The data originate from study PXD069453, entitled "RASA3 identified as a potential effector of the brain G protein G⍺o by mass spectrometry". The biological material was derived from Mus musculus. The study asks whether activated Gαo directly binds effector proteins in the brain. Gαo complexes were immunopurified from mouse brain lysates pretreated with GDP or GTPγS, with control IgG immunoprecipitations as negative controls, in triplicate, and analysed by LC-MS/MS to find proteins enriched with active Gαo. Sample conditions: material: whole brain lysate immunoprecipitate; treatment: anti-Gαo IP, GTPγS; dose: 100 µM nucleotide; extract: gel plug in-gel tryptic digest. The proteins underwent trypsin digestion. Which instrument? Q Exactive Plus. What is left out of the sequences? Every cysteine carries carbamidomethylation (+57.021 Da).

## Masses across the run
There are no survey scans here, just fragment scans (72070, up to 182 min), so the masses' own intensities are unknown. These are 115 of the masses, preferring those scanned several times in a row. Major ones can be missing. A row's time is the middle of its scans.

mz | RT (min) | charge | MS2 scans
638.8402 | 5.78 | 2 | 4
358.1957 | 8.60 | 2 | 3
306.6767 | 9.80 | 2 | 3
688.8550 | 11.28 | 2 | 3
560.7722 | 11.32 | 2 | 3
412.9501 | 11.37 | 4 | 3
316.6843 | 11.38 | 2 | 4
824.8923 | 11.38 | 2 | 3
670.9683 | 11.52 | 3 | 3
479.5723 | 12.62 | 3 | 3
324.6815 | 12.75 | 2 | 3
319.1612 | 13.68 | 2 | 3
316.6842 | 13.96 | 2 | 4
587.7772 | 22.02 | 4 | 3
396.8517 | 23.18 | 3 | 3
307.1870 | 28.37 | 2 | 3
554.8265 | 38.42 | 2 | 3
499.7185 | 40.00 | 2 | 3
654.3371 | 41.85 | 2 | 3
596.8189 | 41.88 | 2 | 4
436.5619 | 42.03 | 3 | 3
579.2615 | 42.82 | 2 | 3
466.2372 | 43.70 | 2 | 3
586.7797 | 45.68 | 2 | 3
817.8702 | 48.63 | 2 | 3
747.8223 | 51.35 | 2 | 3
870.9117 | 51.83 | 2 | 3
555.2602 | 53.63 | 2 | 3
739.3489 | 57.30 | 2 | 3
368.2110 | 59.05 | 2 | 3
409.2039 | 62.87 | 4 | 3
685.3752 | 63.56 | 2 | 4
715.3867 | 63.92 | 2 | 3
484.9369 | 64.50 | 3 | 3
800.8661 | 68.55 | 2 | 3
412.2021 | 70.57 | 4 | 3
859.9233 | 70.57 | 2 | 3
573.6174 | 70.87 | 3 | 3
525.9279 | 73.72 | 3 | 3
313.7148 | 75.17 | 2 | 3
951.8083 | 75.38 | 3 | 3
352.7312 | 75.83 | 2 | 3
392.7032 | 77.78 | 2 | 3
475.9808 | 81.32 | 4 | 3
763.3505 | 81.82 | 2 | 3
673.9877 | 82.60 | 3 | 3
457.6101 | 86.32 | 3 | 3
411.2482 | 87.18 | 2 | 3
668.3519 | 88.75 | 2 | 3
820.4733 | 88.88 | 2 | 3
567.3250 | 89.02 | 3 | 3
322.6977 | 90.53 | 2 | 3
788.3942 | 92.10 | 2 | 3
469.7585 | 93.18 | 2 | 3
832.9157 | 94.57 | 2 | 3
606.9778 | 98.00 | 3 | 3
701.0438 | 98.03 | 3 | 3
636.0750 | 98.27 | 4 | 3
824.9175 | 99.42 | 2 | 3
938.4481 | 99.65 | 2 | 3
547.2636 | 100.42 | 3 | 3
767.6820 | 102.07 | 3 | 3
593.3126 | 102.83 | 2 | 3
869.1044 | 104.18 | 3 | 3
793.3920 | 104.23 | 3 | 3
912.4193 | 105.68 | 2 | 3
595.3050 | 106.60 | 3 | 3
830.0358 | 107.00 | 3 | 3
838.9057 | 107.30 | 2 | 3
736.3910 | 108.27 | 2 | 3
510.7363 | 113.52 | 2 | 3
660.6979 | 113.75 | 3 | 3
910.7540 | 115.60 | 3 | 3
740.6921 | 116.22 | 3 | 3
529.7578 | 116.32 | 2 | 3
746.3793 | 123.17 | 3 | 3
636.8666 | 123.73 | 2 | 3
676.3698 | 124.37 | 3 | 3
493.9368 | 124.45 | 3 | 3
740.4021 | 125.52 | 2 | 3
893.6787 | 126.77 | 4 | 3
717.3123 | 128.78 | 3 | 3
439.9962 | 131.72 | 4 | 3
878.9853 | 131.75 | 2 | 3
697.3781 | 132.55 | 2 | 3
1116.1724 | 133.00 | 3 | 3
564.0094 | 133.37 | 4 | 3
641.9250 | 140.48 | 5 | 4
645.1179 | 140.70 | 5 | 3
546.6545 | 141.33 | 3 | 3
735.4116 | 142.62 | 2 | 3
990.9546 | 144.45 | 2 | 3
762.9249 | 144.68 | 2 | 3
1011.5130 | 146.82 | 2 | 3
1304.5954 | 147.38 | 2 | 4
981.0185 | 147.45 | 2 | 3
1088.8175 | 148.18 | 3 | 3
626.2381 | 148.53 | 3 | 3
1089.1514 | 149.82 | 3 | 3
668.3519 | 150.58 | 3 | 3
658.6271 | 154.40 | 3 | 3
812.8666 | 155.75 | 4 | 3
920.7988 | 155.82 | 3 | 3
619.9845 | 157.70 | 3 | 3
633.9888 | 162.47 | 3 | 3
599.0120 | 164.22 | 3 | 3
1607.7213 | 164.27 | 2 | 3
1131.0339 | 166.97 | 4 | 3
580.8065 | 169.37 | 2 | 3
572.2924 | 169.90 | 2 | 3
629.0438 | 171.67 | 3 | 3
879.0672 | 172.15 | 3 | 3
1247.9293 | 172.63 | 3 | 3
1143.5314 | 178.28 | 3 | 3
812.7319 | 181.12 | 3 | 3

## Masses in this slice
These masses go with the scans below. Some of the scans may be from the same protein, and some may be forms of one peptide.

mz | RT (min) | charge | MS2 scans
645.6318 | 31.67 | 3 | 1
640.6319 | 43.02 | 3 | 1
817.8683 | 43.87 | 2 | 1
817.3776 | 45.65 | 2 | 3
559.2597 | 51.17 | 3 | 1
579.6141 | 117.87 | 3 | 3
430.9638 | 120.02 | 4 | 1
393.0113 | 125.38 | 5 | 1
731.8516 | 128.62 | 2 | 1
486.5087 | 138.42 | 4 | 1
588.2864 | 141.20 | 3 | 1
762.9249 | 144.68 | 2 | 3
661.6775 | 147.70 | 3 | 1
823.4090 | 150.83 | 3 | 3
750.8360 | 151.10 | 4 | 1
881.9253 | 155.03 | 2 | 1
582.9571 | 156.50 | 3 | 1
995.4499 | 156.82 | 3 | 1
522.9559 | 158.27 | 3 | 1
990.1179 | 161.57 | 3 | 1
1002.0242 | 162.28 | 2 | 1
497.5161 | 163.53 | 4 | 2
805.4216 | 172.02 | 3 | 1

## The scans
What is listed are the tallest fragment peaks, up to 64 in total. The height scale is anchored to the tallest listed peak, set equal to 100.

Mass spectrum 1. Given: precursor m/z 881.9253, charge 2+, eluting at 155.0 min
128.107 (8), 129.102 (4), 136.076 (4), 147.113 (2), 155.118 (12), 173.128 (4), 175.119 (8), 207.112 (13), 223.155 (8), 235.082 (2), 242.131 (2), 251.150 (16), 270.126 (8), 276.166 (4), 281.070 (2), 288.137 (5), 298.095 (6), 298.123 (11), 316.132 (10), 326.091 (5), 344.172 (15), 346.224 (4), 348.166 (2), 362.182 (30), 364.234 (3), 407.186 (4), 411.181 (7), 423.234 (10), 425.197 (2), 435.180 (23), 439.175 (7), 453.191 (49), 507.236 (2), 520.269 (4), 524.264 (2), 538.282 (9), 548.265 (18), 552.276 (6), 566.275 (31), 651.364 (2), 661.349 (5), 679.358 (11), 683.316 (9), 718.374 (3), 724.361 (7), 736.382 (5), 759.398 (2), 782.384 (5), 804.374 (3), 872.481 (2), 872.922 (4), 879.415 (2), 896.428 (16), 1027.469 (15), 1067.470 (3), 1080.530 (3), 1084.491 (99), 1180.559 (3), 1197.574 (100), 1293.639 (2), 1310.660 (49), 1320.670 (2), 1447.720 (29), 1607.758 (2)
Fragment annotation: 128.107 a1, 175.119 y1, 223.155 int. HL-CO, 251.150 int. HL, 276.166 y2, 288.137 a2, 298.095 int. CH, 298.123 b2-H2O, 316.132 b2, 364.234 int. HLL, 411.181 int. CHL, 423.234 y3, 425.197 a3, 435.180 b3-H2O, 453.191 b3, 524.264 int. CHLL, 538.282 a4, 548.265 b4-H2O, 552.276 y4, 566.275 b4, 651.364 a5, 661.349 b5-H2O, 679.358 b5, 683.316 y5, 718.374 b6-H2O, 724.361 y12²⁺, 736.382 b6, 782.384 y6, 804.374 y13²⁺, 872.922 p-H2O²⁺, 896.428 y7, 1027.469 y8, 1067.470 y9-NH3, 1080.530 b9, 1084.491 y9, 1197.574 y10, 1293.639 y11-NH3, 1310.660 y11, 1447.720 y12, 1607.758 y13
Candidate: [Acetyl]-LCHLLGMNVMEFTR, probability 0.85
From: Myosin-10 (Myh10, Q61879)

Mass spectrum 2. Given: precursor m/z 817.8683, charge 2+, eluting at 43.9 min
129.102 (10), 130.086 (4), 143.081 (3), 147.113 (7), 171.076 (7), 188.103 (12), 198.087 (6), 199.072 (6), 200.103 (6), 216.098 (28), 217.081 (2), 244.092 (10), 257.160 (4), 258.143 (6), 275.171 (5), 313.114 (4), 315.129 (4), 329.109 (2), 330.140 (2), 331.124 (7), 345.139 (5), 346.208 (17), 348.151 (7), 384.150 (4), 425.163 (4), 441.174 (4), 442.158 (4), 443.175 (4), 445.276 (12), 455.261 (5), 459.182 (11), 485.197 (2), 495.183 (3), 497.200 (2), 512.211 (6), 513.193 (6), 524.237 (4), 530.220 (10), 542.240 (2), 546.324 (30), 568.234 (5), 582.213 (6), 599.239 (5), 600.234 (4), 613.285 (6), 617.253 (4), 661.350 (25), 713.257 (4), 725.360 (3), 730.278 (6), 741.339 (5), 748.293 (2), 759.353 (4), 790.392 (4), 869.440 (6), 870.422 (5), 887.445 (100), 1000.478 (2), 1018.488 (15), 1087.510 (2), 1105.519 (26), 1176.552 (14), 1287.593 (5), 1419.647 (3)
Fragment annotation: 129.102 y1-H2O, 130.086 y1-NH3, 147.113 y1, 188.103 a2, 198.087 b2-H2O, 199.072 b2-NH3, 200.103 int. QA, 216.098 b2, 217.081 int. TD, 244.092 int. DQ, 257.160 y2-H2O, 258.143 y2-NH3, 275.171 y2, 313.114 b3-H2O, 315.129 int. DQA, 331.124 b3, 345.139 int. TDQ, 346.208 y3, 441.174 b4-H2O, 442.158 b4-NH3, 443.175 int. PEN[Deamidated]T, 445.276 y4, 459.182 b4, 512.211 b5-H2O, 513.193 b5-NH3, 530.220 b5, 546.324 y5, 599.239 b6-H2O, 613.285 int. PEN[Deamidated]TVA, 617.253 b6, 661.350 y6, 730.278 b7-H2O, 748.293 b7, 790.392 y7, 869.440 y8-H2O, 870.422 y8-NH3, 887.445 y8, 1000.478 y9-H2O, 1018.488 y9, 1087.510 y10-H2O, 1105.519 y10, 1176.552 y11, 1287.593 y12-NH3, 1419.647 y13
Candidate: NTDQASMPEN[Deamidated]TVAQK, probability 0.99
From: Myosin-10 (Myh10, Q61879)

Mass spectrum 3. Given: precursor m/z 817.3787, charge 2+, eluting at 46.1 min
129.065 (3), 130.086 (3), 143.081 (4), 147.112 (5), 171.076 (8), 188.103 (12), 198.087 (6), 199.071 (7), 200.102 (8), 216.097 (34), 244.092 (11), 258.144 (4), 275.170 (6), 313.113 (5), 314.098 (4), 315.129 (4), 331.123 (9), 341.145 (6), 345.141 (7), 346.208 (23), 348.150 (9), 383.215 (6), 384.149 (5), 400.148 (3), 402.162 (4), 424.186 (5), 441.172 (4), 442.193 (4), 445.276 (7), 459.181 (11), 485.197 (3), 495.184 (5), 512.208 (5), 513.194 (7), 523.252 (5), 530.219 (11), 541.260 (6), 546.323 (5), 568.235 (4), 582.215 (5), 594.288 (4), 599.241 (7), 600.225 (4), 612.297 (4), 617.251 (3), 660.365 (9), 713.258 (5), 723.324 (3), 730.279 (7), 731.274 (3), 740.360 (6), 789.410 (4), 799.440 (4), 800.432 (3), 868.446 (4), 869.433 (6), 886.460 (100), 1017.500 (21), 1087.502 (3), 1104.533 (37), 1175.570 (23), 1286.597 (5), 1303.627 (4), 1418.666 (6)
Against scan 2, this peptide measures about 0.98 Da lighter. Recurring here: scan 2's b4, b5, b6, y1, y2, y3, y4 and y5. Moved by the same mass: that scan's y6 to 660.365, y7 to 789.410, y8 to 886.460, y9 to 1017.500, y10 to 1104.533.
Fragment annotation: 130.086 y1-NH3, 147.112 y1, 188.103 a2, 198.087 b2-H2O, 199.071 b2-NH3, 200.102 int. QA, 216.097 b2, 244.092 int. DQ, 258.144 y2-NH3, 275.170 y2, 313.113 b3-H2O, 314.098 b3-NH3, 315.129 int. DQA, 331.123 b3, 341.145 int. PEN, 345.141 int. TDQ, 346.208 y3, 402.162 int. DQAS, 441.172 b4-H2O, 442.193 int. PENT, 445.276 y4, 459.181 b4, 512.208 b5-H2O, 513.194 b5-NH3, 530.219 b5, 541.260 int. PENTV, 546.323 y5, 599.241 b6-H2O, 600.225 b6-NH3, 612.297 int. PENTVA, 617.251 b6, 660.365 y6, 730.279 b7-H2O, 789.410 y7, 868.446 y8-H2O, 869.433 y8-NH3, 886.460 y8, 1017.500 y9, 1087.502 y10-NH3, 1104.533 y10, 1175.570 y11, 1286.597 y12-NH3, 1303.627 y12, 1418.666 y13
Candidate: NTDQASMPENTVAQK, probability 0.99
From: Myosin-10 (Myh10, Q61879)

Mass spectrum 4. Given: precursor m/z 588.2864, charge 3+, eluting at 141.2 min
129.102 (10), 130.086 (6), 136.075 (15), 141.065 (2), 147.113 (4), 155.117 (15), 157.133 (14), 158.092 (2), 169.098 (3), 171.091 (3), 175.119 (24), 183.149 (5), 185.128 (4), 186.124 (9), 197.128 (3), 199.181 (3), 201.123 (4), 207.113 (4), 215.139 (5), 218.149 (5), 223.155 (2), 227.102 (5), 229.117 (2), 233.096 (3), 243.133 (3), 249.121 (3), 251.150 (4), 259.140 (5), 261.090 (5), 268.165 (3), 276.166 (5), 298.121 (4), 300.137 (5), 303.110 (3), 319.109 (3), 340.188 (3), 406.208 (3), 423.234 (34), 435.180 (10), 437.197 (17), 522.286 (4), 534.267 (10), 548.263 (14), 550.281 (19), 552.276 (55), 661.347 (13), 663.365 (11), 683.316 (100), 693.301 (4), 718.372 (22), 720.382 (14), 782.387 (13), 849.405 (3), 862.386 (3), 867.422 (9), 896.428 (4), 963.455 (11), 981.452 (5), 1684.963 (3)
The same neutral mass as scan 1, in a different charge state, but 14 min earlier. A modification may sit on another residue here, which would move the fragments between the two sites. Recurring here: scan 1's y1, y2, y3, y4, y5, y6 and y7.
Fragment annotation: 158.092 y1-NH3, 175.119 y1, 223.155 int. HL-CO, 233.096 int. ME-CO, 249.121 int. FT, 251.150 int. HL, 259.140 y2-NH3, 261.090 int. ME, 276.166 y2, 300.137 b2, 319.109 int. GM[Oxidation]N, 406.208 y3-NH3, 423.234 y3, 437.197 b3, 522.286 a4, 534.267 y4-H2O, 550.281 b4, 552.276 y4, 663.365 b5, 683.316 y5, 720.382 b6, 782.387 y6, 849.405 b7-H2O, 867.422 b7, 896.428 y7, 963.455 b8-H2O, 981.452 b8
Candidate: [Delta:H(2)C(2)]-LCHLLGM[Oxidation]NVMEFTR, probability 0.90
From: Myosin-10 (Myh10, Q61879)

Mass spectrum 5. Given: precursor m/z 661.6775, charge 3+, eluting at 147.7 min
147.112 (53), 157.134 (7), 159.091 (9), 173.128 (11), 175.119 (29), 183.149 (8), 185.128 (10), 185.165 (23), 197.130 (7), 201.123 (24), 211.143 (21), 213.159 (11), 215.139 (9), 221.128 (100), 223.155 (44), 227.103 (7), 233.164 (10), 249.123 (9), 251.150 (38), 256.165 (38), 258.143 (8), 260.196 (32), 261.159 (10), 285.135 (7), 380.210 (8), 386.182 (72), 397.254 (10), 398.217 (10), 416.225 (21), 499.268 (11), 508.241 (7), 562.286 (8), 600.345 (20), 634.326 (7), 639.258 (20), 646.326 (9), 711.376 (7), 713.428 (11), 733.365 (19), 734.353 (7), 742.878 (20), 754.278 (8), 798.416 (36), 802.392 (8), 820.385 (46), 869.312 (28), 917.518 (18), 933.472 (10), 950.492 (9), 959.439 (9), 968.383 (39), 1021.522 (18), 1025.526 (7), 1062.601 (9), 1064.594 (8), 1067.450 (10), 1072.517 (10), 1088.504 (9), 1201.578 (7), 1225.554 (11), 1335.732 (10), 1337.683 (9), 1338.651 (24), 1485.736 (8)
Fragment annotation: 147.112 y1, 221.128 a2, 249.123 b2, 258.143 int. LSG, 260.196 y2, 386.182 b3, 397.254 y3, 398.217 int. FHI, 499.268 b4, 646.326 b5, 733.365 y7, 742.878 y13²⁺, 820.385 y8, 933.472 y9, 1337.683 y12
Candidate: TFHIFYQLLSGAGEHLK and a sodium ion in place of a proton (+21.982 Da), position not fixed by the fragments, probability 0.90
From: Myosin-10 (Myh10, Q61879)

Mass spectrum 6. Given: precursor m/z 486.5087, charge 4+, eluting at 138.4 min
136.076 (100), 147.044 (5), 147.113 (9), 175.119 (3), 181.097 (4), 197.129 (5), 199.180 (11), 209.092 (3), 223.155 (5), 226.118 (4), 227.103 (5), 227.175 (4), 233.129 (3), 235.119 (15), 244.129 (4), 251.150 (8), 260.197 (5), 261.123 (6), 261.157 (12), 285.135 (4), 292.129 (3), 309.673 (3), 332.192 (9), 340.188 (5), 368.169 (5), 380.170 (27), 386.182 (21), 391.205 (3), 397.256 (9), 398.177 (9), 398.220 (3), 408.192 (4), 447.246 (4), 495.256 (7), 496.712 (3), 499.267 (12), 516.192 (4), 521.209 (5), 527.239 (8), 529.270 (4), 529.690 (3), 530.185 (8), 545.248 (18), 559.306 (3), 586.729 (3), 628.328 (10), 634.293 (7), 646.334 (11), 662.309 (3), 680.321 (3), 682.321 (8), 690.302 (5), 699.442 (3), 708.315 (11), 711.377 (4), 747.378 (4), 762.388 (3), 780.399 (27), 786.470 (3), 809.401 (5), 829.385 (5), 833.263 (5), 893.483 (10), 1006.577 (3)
Compared with scan 5, the neutral mass is about 40.00 Da lighter. Recurring here: that scan's b3, b4, b5, y1, y2 and y3. Moved by the same mass: that scan's y8 to 780.399, y9 to 893.483.
Fragment annotation: 136.076 Imm-Y, 147.113 y1, 199.180 int. LL-CO, 223.155 int. HI-CO, 227.175 int. LL, 251.150 int. HI, 260.197 y2, 261.157 int. IF, 285.135 int. FH, 292.129 int. YQ, 368.169 b3-H2O, 386.182 b3, 397.256 y3, 398.220 int. FHI, 447.246 y9²⁺, 499.267 b4, 559.306 y11-NH3²⁺, 628.328 b5-H2O, 646.334 b5, 711.377 y7, 762.388 y8-H2O, 780.399 y8, 809.401 b6, 893.483 y9, 1006.577 y10
Candidate: TFHIFYQLLS[Dehydrated]GAGEHLK, probability 0.85
From: Myosin-10 (Myh10, Q61879)

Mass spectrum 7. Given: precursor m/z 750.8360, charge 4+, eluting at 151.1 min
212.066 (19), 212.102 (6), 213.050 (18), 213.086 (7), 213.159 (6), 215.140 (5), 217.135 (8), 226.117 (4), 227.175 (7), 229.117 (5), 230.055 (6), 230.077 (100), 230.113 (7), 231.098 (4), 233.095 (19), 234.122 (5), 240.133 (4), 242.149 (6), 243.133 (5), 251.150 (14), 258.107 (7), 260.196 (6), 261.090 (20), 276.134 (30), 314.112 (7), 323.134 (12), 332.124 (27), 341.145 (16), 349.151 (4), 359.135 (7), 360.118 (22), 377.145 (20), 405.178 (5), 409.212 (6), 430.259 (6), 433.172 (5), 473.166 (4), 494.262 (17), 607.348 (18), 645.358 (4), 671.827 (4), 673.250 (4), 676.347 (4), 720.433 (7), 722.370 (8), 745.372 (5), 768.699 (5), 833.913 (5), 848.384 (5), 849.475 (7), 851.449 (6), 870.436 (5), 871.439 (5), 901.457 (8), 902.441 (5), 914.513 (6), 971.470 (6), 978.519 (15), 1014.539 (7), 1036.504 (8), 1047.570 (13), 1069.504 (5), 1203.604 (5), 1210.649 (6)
Fragment annotation: 212.066 b2-H2O, 213.050 b2-NH3, 213.086 int. ET-H2O, 215.140 int. EI-CO, 227.175 int. IL, 230.077 b2, 230.113 int. QE-CO, 231.098 int. ET, 233.095 int. TM, 243.133 int. EI, 251.150 int. HI, 258.107 int. QE, 260.196 y2, 261.090 int. ME, 276.134 int. FQ, 332.124 int. MEA, 349.151 a3, 359.135 b3-H2O, 360.118 b3-NH3, 377.145 b3, 405.178 int. FQE, 433.172 int. TMEA, 494.262 y4, 607.348 y5, 720.433 y6, 833.913 y14²⁺, 849.475 y7, 902.441 y15²⁺, 914.513 y8-CH4SO, 978.519 y8
Candidate: DNFQETMEAMHIM[Oxidation]GFSHEEILSM[Oxidation]LK, probability 0.85
From: Myosin-10 (Myh10, Q61879)

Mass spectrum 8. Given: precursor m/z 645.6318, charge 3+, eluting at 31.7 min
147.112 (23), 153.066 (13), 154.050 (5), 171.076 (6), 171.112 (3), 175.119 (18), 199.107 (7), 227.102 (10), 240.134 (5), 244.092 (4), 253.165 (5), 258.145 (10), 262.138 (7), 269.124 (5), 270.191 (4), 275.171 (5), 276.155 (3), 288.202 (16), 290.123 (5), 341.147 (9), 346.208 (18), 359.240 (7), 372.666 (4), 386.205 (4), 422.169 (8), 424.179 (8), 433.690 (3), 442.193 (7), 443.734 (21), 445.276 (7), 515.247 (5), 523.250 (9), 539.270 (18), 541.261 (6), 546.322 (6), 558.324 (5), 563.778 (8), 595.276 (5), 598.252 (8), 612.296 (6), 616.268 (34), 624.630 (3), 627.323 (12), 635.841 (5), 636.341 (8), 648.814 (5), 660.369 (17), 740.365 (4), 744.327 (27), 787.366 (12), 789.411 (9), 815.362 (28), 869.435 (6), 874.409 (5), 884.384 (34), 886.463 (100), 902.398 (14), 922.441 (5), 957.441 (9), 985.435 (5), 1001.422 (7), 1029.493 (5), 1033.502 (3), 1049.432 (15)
Compared with scan 3, this peptide measures about 301.13 Da heavier. Recurring here: that scan's y1, y2, y3, y4, y5, y6, y7 and y8.
Fragment annotation: 147.112 y1, 171.112 int. VA, 199.107 int. PE-CO, 227.102 int. PE, 244.092 int. DQ, 258.145 y2-NH3, 269.124 b2-NH3, 275.171 y2, 341.147 int. PEN, 346.208 y3, 372.666 b6²⁺, 386.205 y7-H2O²⁺, 442.193 int. PENT, 443.734 y8²⁺, 445.276 y4, 541.261 int. PENTV, 546.322 y5, 598.252 b5-H2O, 612.296 int. PENTVA, 616.268 b5, 660.369 y6, 744.327 b6, 787.366 a7, 789.411 y7, 815.362 b7, 869.435 y8-NH3, 884.384 b8-H2O, 886.463 y8, 902.398 b8, 985.435 b9-CH4SO, 1033.502 y9, 1049.432 b9
Candidate: ERNTDQASM[Oxidation]PENTVAQK, probability 0.99
From: Myosin-10 (Myh10, Q61879)

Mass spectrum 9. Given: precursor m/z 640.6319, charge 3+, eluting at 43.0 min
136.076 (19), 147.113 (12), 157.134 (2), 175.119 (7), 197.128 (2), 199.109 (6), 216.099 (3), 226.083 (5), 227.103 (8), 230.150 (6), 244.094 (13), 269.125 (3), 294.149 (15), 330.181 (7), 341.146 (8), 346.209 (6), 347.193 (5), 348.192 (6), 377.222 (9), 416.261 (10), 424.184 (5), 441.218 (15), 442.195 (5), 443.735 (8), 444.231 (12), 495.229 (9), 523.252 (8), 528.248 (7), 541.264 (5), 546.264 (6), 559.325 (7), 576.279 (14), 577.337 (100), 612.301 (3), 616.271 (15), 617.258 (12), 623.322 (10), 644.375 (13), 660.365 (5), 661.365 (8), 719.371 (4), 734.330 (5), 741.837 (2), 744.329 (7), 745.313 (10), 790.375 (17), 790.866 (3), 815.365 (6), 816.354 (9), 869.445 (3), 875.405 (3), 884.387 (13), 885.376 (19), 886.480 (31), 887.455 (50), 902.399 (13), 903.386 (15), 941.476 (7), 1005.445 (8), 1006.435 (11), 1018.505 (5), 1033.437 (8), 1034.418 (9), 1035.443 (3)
Fragment annotation: 147.113 y1, 269.125 b2-NH3, 341.146 int. PEN, 347.193 y3, 442.195 int. PENT, 444.231 y8²⁺, 541.264 int. PENTV, 612.301 int. PENTVA, 616.271 b5, 744.329 b6, 815.365 b7, 869.445 y8-H2O, 884.387 b8-H2O, 885.376 b8-NH3, 887.455 y8, 902.399 b8, 1005.445 a9, 1018.505 y9, 1033.437 b9
Candidate: ERNTDQASMPENTVAQ[Deamidated]K, probability 0.45; alternatively ERNTDQASMPEN[Deamidated]TVAQK, probability 0.35
From: Myosin-10 (Myh10, Q61879), if the peptide is right

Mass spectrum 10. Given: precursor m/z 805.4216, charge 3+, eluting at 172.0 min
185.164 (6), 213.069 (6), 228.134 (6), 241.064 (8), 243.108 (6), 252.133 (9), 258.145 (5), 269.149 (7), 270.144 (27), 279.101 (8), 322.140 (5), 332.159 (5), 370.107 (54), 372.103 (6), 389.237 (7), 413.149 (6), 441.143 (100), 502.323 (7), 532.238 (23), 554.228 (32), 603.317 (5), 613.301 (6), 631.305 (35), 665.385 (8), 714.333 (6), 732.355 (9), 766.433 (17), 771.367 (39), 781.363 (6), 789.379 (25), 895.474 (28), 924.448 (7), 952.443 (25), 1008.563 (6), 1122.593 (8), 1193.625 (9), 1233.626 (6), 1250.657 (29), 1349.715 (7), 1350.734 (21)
Fragment annotation: 228.134 int. NI, 243.108 int. GAN, 252.133 b2-H2O, 258.145 y2-H2O, 270.144 b2, 322.140 int. TGY, 389.237 y3, 502.323 y4, 532.238 b4, 603.317 a5, 613.301 b5-H2O, 631.305 b5, 665.385 y5, 714.333 b6-H2O, 732.355 b6, 766.433 y6, 771.367 b7-H2O, 789.379 b7, 895.474 y7, 924.448 a8, 952.443 b8, 1008.563 y8, 1122.593 y9, 1193.625 y10, 1233.626 y11-NH3, 1250.657 y11, 1349.715 y12
Candidate: [Acetyl]-INFDVTGYIVGANIETYLLEK, probability 0.90
From: Myosin-10 (Myh10, Q61879) (or a close relative)

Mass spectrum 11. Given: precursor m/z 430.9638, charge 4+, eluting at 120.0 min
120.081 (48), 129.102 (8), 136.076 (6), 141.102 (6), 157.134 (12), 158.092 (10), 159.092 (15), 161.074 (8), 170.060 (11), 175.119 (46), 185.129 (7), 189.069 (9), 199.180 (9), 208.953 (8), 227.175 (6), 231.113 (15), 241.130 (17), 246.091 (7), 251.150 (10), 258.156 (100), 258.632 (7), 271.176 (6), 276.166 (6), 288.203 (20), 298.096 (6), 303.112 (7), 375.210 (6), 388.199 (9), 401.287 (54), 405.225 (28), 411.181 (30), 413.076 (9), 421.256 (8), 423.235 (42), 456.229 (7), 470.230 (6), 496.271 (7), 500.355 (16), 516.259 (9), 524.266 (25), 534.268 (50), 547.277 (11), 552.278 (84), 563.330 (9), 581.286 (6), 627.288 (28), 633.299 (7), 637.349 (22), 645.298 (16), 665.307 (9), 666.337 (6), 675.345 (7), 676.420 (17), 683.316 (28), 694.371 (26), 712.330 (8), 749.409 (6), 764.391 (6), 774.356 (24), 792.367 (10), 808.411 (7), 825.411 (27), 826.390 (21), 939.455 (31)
Relative to scan 1, the neutral mass is about 42.01 Da lighter. Shared peaks include that scan's y1, y2, y3, y4 and y5. Moved by the same mass: scan 1's b3 to 411.181, b4 to 524.266, b5 to 637.349, b6 to 694.371.
Fragment annotation: 120.081 Imm-F, 158.092 y1-NH3, 161.074 int. GM-CO, 175.119 y1, 189.069 int. GM, 199.180 int. LL-CO, 227.175 int. LL, 246.091 int. MN, 251.150 int. HL, 258.156 y2-H2O, 276.166 y2, 298.096 int. CH, 303.112 int. GMN, 405.225 y3-H2O, 411.181 b3, 421.256 int. HLLG, 423.235 y3, 470.230 b8²⁺, 496.271 a4, 524.266 b4, 534.268 y4-H2O, 552.278 y4, 637.349 b5, 665.307 y5-H2O, 683.316 y5, 694.371 b6, 825.411 b7, 939.455 b8
Candidate: LCHLLGMNVMEFTR, probability 0.99
From: Myosin-10 (Myh10, Q61879)

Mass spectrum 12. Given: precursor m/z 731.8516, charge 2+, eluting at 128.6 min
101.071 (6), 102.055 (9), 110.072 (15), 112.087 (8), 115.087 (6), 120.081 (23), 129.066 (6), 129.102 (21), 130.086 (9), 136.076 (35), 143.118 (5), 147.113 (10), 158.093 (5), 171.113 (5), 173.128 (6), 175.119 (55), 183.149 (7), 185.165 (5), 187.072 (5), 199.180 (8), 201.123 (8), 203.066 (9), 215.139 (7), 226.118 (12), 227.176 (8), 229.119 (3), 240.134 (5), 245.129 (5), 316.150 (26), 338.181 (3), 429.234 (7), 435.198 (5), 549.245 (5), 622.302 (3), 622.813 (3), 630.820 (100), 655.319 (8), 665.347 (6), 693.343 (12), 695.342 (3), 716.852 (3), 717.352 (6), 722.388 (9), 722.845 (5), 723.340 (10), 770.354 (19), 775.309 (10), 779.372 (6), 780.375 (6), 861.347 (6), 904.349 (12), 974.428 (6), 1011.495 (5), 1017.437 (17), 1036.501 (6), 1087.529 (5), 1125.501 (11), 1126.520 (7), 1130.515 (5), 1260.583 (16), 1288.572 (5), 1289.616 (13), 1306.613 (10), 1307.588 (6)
Fragment annotation: 112.087 Imm-R-NH3, 120.081 Imm-F, 136.076 Imm-Y, 158.093 y1-NH3, 175.119 y1, 199.180 int. LL-CO, 201.123 int. DL-CO, 203.066 b2, 227.176 int. LL, 229.119 int. DL, 316.150 b3, 338.181 y2, 429.234 b4, 435.198 y3-NH3, 549.245 y4-NH3, 622.302 y10-NH3²⁺, 630.820 y10²⁺, 665.347 a6, 693.343 b6, 722.845 p-H2O²⁺, 723.340 p-NH3²⁺, 770.354 y6, 904.349 y7-NH3, 1017.437 y8-NH3, 1125.501 b10, 1130.515 y9-NH3, 1260.583 a11, 1288.572 b11
Candidate: SDLLLEGFNNYR with a sodium ion in place of a proton (+21.982 Da) (unlocalised), probability 0.90
From: Myosin-10 (Myh10, Q61879)

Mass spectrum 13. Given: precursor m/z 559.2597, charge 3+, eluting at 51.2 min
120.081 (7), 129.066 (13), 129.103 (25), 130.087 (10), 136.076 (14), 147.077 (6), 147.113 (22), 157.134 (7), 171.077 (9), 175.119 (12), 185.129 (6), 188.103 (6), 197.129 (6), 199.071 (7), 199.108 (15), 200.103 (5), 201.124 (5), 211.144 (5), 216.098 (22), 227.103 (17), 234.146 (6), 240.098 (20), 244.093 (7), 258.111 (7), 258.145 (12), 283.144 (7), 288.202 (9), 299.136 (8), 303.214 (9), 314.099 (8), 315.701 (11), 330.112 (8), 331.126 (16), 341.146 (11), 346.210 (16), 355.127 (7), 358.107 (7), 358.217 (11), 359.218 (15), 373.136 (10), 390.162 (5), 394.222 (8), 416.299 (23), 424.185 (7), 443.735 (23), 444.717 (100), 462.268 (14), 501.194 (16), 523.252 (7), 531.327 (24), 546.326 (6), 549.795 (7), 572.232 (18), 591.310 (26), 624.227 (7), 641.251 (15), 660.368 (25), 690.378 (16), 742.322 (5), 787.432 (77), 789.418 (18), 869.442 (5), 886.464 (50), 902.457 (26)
Relative to scan 3, the neutral mass is about 42.01 Da heavier. Shared peaks include scan 3's y1, y3, y5, y6, y7 and y8. Shifted by that mass: that scan's b2 to 258.111, b3 to 373.136, b4 to 501.194, b5 to 572.232.
Fragment annotation: 129.066 a1, 129.103 y1-H2O, 130.087 y1-NH3, 147.113 y1, 240.098 b2-H2O, 258.111 b2, 258.145 y2-NH3, 341.146 int. PEN, 346.210 y3, 355.127 b3-H2O, 373.136 b3, 443.735 y8²⁺, 501.194 b4, 546.326 y5, 572.232 b5, 641.251 b6-H2O, 660.368 y6, 789.418 y7, 869.442 y8-NH3, 886.464 y8
Candidate: [Acetyl]-NTDQASMPENTVAQK, probability 0.85
From: Myosin-10 (Myh10, Q61879)

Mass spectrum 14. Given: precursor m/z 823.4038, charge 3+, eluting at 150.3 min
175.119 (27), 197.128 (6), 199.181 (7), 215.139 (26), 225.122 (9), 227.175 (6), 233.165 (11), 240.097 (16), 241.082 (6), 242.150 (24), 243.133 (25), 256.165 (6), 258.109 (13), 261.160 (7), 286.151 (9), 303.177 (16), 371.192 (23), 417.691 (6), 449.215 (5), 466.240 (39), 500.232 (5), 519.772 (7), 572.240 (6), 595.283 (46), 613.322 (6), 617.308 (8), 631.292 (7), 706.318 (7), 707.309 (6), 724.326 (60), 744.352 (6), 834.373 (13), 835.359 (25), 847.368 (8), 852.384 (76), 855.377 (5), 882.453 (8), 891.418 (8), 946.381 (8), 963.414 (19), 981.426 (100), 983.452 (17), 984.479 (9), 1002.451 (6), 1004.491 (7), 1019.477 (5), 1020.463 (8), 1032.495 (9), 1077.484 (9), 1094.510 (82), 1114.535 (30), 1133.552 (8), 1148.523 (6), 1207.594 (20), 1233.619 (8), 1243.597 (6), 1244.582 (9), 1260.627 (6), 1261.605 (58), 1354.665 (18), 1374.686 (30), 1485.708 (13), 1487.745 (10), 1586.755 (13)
Fragment annotation: 175.119 y1, 199.181 int. IL-CO, 215.139 int. Q[Deamidated]L-CO, 225.122 b2-NH3, 227.175 int. IL, 233.165 int. LF-CO, 242.150 b2, 243.133 int. Q[Deamidated]L, 258.109 int. QQ[Deamidated], 261.160 int. LF, 286.151 y2-NH3, 303.177 y2, 371.192 b3, 417.691 y6-H2O²⁺, 449.215 y3-NH3, 466.240 y3, 500.232 int. LEQE, 595.283 y4, 706.318 y5-H2O, 724.326 y5, 834.373 y6-H2O, 835.359 y6-NH3, 852.384 y6, 882.453 b7, 963.414 y7-H2O, 981.426 y7, 1077.484 y8-NH3, 1094.510 y8, 1114.535 b9, 1207.594 y9, 1243.597 b10-H2O, 1244.582 b10-NH3, 1261.605 b10, 1354.665 y10, 1374.686 b11, 1485.708 y11, 1586.755 y12
Candidate: LQQ[Deamidated]LFNHTMFILEQEEYQR, probability 0.70; alternatively LQ[Deamidated]QLFNHTMFILEQEEYQR, probability 0.25
From: Myosin-10 (Myh10, Q61879) (or a close relative)

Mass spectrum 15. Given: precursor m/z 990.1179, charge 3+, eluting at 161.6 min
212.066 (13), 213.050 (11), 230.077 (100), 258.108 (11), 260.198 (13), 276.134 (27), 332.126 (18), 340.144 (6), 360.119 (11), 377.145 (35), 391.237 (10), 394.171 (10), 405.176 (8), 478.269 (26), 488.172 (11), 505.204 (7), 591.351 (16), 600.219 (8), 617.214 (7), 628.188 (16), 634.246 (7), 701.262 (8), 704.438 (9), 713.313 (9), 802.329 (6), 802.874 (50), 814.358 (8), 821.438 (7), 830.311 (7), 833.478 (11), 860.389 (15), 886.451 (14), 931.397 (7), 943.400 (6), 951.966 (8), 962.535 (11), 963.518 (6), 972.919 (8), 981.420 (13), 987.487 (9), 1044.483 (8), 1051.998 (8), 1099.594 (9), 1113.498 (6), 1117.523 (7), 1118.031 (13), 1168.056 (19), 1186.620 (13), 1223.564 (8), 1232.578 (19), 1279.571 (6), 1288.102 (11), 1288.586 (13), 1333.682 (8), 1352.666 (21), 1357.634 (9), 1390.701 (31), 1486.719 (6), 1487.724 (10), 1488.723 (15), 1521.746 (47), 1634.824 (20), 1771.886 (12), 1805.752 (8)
Against scan 7, this peptide measures about 31.98 Da lighter. Shared peaks include scan 7's b2, b3 and y2. Shifted by that mass, divided by the ion's charge: scan 7's y15²⁺ to 886.451.
Fragment annotation: 212.066 b2-H2O, 213.050 b2-NH3, 230.077 b2, 258.108 int. QE, 260.198 y2, 276.134 int. FQ, 332.126 int. MEA, 340.144 int. AMH, 360.119 b3-NH3, 377.145 b3, 391.237 y3, 405.176 int. FQE, 478.269 y4, 488.172 b4-NH3, 505.204 b4, 591.351 y5, 617.214 b5-NH3, 634.246 b5, 704.438 y6, 833.478 y7, 886.451 y15²⁺, 951.966 y16²⁺, 987.487 y17²⁺, 1051.998 y18²⁺, 1099.594 y9, 1117.523 y19²⁺, 1118.031 y19²⁺ M+1, 1168.056 y20²⁺, 1186.620 y10, 1223.564 y21-H2O²⁺, 1232.578 y21²⁺, 1288.102 y22-NH3²⁺, 1333.682 y11, 1390.701 y12, 1521.746 y13, 1634.824 y14, 1771.886 y15
Candidate: DNFQETMEAMHIMGFSHEEILSMLK, probability 0.99
From: Myosin-10 (Myh10, Q61879)

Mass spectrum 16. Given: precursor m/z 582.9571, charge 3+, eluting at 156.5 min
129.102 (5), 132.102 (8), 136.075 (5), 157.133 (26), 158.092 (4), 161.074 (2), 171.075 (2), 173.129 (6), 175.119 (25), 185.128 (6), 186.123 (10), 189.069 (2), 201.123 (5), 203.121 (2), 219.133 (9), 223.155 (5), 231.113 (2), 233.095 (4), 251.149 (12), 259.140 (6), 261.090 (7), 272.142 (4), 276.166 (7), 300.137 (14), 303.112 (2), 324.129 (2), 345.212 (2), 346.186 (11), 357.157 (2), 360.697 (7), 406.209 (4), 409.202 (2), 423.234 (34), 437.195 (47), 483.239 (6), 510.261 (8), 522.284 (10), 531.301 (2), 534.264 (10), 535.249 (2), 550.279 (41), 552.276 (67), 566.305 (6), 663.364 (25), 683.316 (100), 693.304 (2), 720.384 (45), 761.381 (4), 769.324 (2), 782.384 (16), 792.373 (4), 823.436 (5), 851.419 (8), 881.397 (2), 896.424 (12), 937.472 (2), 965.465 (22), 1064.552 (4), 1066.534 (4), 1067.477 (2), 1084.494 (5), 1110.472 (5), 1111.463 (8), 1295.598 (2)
Against scan 4, the neutral mass is about 15.99 Da lighter. The peaks in common include that scan's b6, y1, y2, y3, y4, y5, y6 and y7. Moved by the same mass: scan 4's b7 to 851.419, b8 to 965.465.
Fragment annotation: 158.092 y1-NH3, 161.074 int. GM-CO, 175.119 y1, 189.069 int. GM, 203.121 int. VM-CO, 223.155 int. HL-CO, 231.113 int. VM, 233.095 int. ME-CO, 251.149 int. HL, 259.140 y2-NH3, 261.090 int. ME, 272.142 a2, 276.166 y2, 300.137 b2, 303.112 int. GMN, 360.697 b6²⁺, 406.209 y3-NH3, 409.202 a3, 423.234 y3, 437.195 b3, 483.239 b8²⁺, 522.284 a4, 534.264 y4-H2O, 535.249 y4-NH3, 550.279 b4, 552.276 y4, 663.364 b5, 683.316 y5, 720.384 b6, 782.384 y6, 851.419 b7, 896.424 y7, 937.472 a8, 965.465 b8, 1084.494 y9
Candidate: [Delta:H(2)C(2)]-LCHLLGMNVMEFTR, probability 0.90
From: Myosin-10 (Myh10, Q61879)

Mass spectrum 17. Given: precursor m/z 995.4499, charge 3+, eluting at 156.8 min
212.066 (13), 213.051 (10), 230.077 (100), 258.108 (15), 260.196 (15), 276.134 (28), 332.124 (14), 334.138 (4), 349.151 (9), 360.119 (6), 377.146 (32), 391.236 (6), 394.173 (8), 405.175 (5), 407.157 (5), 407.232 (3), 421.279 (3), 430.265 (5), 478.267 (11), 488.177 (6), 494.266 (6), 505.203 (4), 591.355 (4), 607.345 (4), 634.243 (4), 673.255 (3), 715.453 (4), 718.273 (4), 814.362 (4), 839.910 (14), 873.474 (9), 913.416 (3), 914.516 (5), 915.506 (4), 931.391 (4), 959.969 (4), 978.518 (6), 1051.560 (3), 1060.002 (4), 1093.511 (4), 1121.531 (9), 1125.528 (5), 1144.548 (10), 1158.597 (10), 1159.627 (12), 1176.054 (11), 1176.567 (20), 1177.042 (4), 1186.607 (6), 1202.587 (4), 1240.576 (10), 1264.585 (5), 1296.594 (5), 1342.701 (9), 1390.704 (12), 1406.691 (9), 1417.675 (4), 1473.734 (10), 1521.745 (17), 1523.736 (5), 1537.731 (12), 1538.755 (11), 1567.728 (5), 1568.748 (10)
Against scan 7, the neutral mass is about 15.99 Da lighter. Shared peaks include that scan's b2, b3 and y2. Moved by the same mass: scan 7's y4 to 478.267, y5 to 591.355.
Fragment annotation: 212.066 b2-H2O, 213.051 b2-NH3, 230.077 b2, 258.108 int. QE, 260.196 y2, 276.134 int. FQ, 349.151 a3, 360.119 b3-NH3, 377.146 b3, 391.236 y3, 405.175 int. FQE, 478.267 y4, 488.177 b4-NH3, 505.203 b4, 591.355 y5, 634.243 b5, 718.273 b6-NH3, 959.969 y16²⁺, 1060.002 y18²⁺, 1125.528 y19²⁺, 1176.054 y20²⁺, 1186.607 y10, 1240.576 y21²⁺, 1390.704 y12, 1521.745 y13
Candidate: DNFQETMEAM[Oxidation]HIMGFSHEEILSMLK, probability 0.55; alternatively DNFQETMEAMHIMGFSHEEILSM[Oxidation]LK, probability 0.30; alternatively DNFQETMEAMHIM[Oxidation]GFSHEEILSMLK, probability 0.10
From: Myosin-10 (Myh10, Q61879)

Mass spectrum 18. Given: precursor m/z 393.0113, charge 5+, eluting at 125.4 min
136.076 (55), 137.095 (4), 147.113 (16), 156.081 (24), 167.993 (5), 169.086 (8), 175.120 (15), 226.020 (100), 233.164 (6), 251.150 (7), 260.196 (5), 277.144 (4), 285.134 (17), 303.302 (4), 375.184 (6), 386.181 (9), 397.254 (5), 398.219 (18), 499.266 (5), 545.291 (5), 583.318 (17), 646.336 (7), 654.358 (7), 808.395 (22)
Compared with scan 6, the neutral mass is about 18.01 Da heavier. Shared peaks include that scan's b3, b4, b5, y1, y2 and y3.
Fragment annotation: 136.076 Imm-Y, 147.113 y1, 260.196 y2, 386.181 b3, 397.254 y3, 398.219 int. FHI, 499.266 b4, 583.318 y5, 646.336 b5, 654.358 y6
Candidate: TFHIFYQLLSGAGEHLK, probability 0.99
From: Myosin-10 (Myh10, Q61879)

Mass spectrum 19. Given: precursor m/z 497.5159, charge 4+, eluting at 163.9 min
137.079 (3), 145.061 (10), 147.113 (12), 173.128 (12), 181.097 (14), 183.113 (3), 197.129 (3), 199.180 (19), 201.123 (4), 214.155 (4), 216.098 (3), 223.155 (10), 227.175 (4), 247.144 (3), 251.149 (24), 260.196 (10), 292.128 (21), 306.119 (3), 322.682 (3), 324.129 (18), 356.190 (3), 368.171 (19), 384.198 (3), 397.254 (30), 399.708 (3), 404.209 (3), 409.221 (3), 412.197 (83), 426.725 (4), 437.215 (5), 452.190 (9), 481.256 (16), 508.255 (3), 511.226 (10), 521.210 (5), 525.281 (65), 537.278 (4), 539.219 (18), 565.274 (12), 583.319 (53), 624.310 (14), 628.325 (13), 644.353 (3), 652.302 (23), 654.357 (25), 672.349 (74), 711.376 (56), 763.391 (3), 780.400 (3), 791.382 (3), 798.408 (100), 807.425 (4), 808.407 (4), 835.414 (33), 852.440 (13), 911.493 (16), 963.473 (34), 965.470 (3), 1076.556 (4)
Compared with scan 18, the neutral mass is about 26.01 Da heavier. The peaks in common include scan 18's y1, y2, y3, y5 and y6. Shifted by that mass: that scan's b3 to 412.197, b4 to 525.281, b5 to 672.349.
Fragment annotation: 145.061 int. SG, 147.113 y1, 173.128 int. LS-CO, 183.113 int. LS-H2O, 199.180 int. LL-CO, 201.123 int. LS, 216.098 int. SGA, 223.155 int. HI-CO, 227.175 int. LL, 247.144 a2, 251.149 int. HI, 260.196 y2, 292.128 int. YQ, 306.119 int. GEH-H2O, 324.129 int. GEH, 356.190 y7²⁺, 384.198 a3, 397.254 y3, 399.708 y8²⁺, 412.197 b3, 437.215 int. GEHL, 525.281 b4, 583.319 y5, 644.353 a5, 654.357 y6, 672.349 b5, 711.376 y7, 780.400 y8-H2O, 798.408 y8, 835.414 b6, 911.493 y9, 963.473 b7, 1076.556 b8
Candidate: [Delta:H(2)C(2)]-TFHIFYQLLSGAGEHLK, probability 0.90
From: Myosin-10 (Myh10, Q61879)

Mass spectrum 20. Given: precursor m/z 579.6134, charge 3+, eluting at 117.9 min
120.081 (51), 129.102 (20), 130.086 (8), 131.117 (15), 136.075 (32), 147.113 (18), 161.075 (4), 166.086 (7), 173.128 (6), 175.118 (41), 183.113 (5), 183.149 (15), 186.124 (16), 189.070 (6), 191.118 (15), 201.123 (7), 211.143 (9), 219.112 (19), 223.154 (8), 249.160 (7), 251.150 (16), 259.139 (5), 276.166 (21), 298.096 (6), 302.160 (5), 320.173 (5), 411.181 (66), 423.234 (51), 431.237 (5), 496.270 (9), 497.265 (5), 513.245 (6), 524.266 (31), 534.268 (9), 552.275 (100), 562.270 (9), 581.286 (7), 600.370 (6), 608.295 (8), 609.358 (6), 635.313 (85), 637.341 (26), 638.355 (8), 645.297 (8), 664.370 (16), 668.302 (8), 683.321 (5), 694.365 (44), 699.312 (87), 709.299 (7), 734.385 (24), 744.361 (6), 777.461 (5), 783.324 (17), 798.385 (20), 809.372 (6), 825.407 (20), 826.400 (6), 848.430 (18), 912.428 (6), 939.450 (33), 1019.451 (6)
Compared with scan 11, this peptide measures about 15.99 Da heavier. Shared peaks include scan 11's b5, b6, b7, b8, y1, y2, y3 and y4. Moved by the same mass: scan 11's y5 to 699.312.
Fragment annotation: 120.081 Imm-F, 161.075 int. GM-CO, 175.118 y1, 189.070 int. GM, 223.154 int. HL-CO, 251.150 int. HL, 259.139 y2-NH3, 276.166 y2, 298.096 int. CH, 411.181 b3, 423.234 y3, 496.270 a4, 524.266 b4, 534.268 y4-H2O, 552.275 y4, 635.313 y5-CH4SO, 637.341 b5, 694.365 b6, 699.312 y5, 734.385 y6-CH4SO, 798.385 y6, 825.407 b7, 912.428 y7, 939.450 b8
Candidate: LCHLLGMNVM[Oxidation]EFTR, probability 0.99
From: Myosin-10 (Myh10, Q61879)

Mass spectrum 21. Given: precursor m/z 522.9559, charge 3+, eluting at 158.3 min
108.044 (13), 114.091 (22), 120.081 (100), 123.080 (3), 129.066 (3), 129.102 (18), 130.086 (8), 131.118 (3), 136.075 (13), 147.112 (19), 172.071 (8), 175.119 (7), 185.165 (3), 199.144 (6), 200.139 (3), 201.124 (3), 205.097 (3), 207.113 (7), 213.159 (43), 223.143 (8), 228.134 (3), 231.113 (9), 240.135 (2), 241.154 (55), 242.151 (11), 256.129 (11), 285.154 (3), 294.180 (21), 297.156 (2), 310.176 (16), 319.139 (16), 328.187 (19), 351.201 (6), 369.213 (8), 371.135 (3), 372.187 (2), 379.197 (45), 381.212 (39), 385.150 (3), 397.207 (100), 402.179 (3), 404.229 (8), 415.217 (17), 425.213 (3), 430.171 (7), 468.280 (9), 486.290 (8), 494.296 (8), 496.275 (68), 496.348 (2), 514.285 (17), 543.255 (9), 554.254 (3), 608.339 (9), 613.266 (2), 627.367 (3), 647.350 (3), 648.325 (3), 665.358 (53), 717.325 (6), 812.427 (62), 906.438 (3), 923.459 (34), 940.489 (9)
Fragment annotation: 114.091 a1, 120.081 Imm-F, 129.102 y1-H2O, 130.086 y1-NH3, 147.112 y1, 172.071 int. GN, 200.139 int. NI-CO, 201.124 int. IS, 205.097 int. FG, 213.159 a2, 223.143 b2-H2O, 228.134 int. NI, 241.154 b2, 242.151 int. LQ, 285.154 int. GNI, 294.180 y2, 310.176 b3-H2O, 319.139 int. FGN, 328.187 b3, 372.187 int. GNIS, 381.212 y3, 397.207 b4-H2O, 415.217 b4, 486.290 a5, 494.296 y4, 496.275 b5-H2O, 514.285 b5, 608.339 y5, 627.367 b6, 647.350 y6-H2O, 665.358 y6, 812.427 y7, 923.459 y8-NH3, 940.489 y8
Candidate: [Acetyl]-VVSSVLQFGNISFK, probability 0.90
From: Myosin-10 (Myh10, Q61879)

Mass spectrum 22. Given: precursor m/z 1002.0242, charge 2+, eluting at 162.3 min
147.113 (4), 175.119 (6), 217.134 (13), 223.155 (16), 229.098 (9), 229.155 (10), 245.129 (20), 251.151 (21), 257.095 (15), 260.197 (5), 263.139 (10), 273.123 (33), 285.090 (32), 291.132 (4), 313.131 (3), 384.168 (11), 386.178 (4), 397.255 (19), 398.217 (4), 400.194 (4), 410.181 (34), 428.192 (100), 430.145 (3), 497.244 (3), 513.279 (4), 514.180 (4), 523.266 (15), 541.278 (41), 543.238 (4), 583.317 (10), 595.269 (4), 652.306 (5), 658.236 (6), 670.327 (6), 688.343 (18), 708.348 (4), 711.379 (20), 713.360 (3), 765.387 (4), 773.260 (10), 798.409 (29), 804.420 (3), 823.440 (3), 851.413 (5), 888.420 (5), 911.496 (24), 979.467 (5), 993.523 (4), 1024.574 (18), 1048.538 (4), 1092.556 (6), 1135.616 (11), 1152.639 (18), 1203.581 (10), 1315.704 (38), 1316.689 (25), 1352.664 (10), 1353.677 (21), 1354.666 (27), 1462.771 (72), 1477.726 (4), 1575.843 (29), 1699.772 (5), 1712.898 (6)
Against scan 18, the neutral mass is about 42.01 Da heavier. The peaks in common include that scan's y1, y2, y3 and y5. Moved by the same mass: that scan's b3 to 428.192, b4 to 541.278, b5 to 688.343.
Fragment annotation: 147.113 y1, 223.155 int. HI-CO, 251.151 int. HI, 260.197 y2, 263.139 a2, 273.123 b2-H2O, 291.132 b2, 397.255 y3, 398.217 int. FHI, 400.194 a3, 410.181 b3-H2O, 428.192 b3, 513.279 a4, 523.266 b4-H2O, 541.278 b4, 583.317 y5, 670.327 b5-H2O, 688.343 b5, 711.379 y7, 798.409 y8, 851.413 b6, 911.496 y9, 979.467 b7, 993.523 p-NH3²⁺, 1024.574 y10, 1092.556 b8, 1135.616 y11-NH3, 1152.639 y11, 1315.704 y12, 1462.771 y13, 1477.726 b13, 1575.843 y14, 1712.898 y15
Candidate: [Acetyl]-TFHIFYQLLSGAGEHLK, probability 0.90
From: Myosin-10 (Myh10, Q61879)

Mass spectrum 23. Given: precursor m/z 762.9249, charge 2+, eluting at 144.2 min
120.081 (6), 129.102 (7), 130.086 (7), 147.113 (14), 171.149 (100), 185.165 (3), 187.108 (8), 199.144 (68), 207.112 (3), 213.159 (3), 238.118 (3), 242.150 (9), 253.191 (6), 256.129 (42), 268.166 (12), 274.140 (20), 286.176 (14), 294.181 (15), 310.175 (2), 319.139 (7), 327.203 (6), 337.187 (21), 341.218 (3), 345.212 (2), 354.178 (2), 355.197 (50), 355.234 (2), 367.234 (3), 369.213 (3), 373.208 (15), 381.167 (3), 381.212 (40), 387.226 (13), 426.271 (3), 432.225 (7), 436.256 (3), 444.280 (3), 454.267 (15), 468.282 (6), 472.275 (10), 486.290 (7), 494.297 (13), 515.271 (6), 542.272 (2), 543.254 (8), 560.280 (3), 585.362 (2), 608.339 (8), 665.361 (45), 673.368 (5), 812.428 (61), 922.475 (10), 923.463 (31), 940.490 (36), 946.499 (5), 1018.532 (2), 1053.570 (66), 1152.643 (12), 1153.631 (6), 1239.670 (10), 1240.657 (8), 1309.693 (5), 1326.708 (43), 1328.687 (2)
Compared with scan 21, the neutral mass is about 42.01 Da lighter. The peaks in common include that scan's y1, y2, y3, y4, y5, y6, y7 and y8. Shifted by that mass: scan 21's b2 to 199.144, b3 to 286.176, b4 to 373.208, b5 to 472.275, b6 to 585.362.
Fragment annotation: 120.081 Imm-F, 129.102 y1-H2O, 130.086 y1-NH3, 147.113 y1, 171.149 a2, 185.165 int. VL-CO, 187.108 int. VS, 199.144 b2, 213.159 int. VL, 242.150 int. LQ, 256.129 int. VSS-H2O, 268.166 b3-H2O, 274.140 int. VSS, 286.176 b3, 294.181 y2, 319.139 int. FGN, 341.218 int. VLQ, 345.212 a4, 355.197 b4-H2O, 373.208 b4, 381.212 y3, 387.226 int. SSVL, 432.225 int. FGNI, 444.280 a5, 454.267 b5-H2O, 472.275 b5, 494.297 y4, 585.362 b6, 608.339 y5, 665.361 y6, 812.428 y7, 922.475 y8-H2O, 923.463 y8-NH3, 940.490 y8, 1053.570 y9, 1152.643 y10, 1239.670 y11, 1309.693 y12-NH3, 1326.708 y12
Candidate: VVSSVLQFGNISFK, probability 0.99
From: Myosin-10 (Myh10, Q61879)

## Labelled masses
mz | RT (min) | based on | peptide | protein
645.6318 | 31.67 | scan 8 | ERNTDQASM[Oxidation]PENTVAQK | Myh10
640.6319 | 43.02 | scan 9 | ERNTDQASMPENTVAQ[Deamidated]K (only a guess) | Myh10, if the peptide is right
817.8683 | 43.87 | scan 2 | NTDQASMPEN[Deamidated]TVAQK | Myh10
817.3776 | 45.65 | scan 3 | NTDQASMPENTVAQK | Myh10
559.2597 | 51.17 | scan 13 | [Acetyl]-NTDQASMPENTVAQK | Myh10
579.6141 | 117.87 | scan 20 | LCHLLGMNVM[Oxidation]EFTR | Myh10
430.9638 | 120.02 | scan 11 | LCHLLGMNVMEFTR | Myh10
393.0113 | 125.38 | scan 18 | TFHIFYQLLSGAGEHLK | Myh10
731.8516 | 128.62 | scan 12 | SDLLLEGFNNYR with a sodium ion in place of a proton (+21.982 Da) (unlocalised) | Myh10
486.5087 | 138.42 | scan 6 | TFHIFYQLLS[Dehydrated]GAGEHLK | Myh10
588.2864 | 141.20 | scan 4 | [Delta:H(2)C(2)]-LCHLLGM[Oxidation]NVMEFTR | Myh10
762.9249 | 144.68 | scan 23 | VVSSVLQFGNISFK | Myh10
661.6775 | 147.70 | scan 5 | TFHIFYQLLSGAGEHLK and a sodium ion in place of a proton (+21.982 Da), position not fixed by the fragments | Myh10
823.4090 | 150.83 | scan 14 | LQQ[Deamidated]LFNHTMFILEQEEYQR (site uncertain) | Myh10 (or a close relative)
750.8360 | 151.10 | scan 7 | DNFQETMEAMHIM[Oxidation]GFSHEEILSM[Oxidation]LK | Myh10
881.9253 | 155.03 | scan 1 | [Acetyl]-LCHLLGMNVMEFTR | Myh10
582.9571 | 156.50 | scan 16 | [Delta:H(2)C(2)]-LCHLLGMNVMEFTR | Myh10
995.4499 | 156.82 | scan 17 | DNFQETMEAM[Oxidation]HIMGFSHEEILSMLK (site uncertain) | Myh10
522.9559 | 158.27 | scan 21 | [Acetyl]-VVSSVLQFGNISFK | Myh10
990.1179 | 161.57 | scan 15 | DNFQETMEAMHIMGFSHEEILSMLK | Myh10
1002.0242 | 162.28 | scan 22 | [Acetyl]-TFHIFYQLLSGAGEHLK | Myh10
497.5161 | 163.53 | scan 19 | [Delta:H(2)C(2)]-TFHIFYQLLSGAGEHLK | Myh10
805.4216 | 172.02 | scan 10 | [Acetyl]-INFDVTGYIVGANIETYLLEK | Myh10 (or a close relative)

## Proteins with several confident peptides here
- Scans 1, 2, 3, 4, 5, 6, 7, 8, 10, 11, 12, 13, 14, 15, 16, 17, 18, 19, 20, 21, 22 and 23: 9 peptides of Myosin-10 (Myh10, Q61879). These scans cover residues 248-268, 280-308, 324-362, 364-394 and 483-501 of its 1976 residues. 2 of the peptides could also come from a close relative. Scan 9 may belong here too.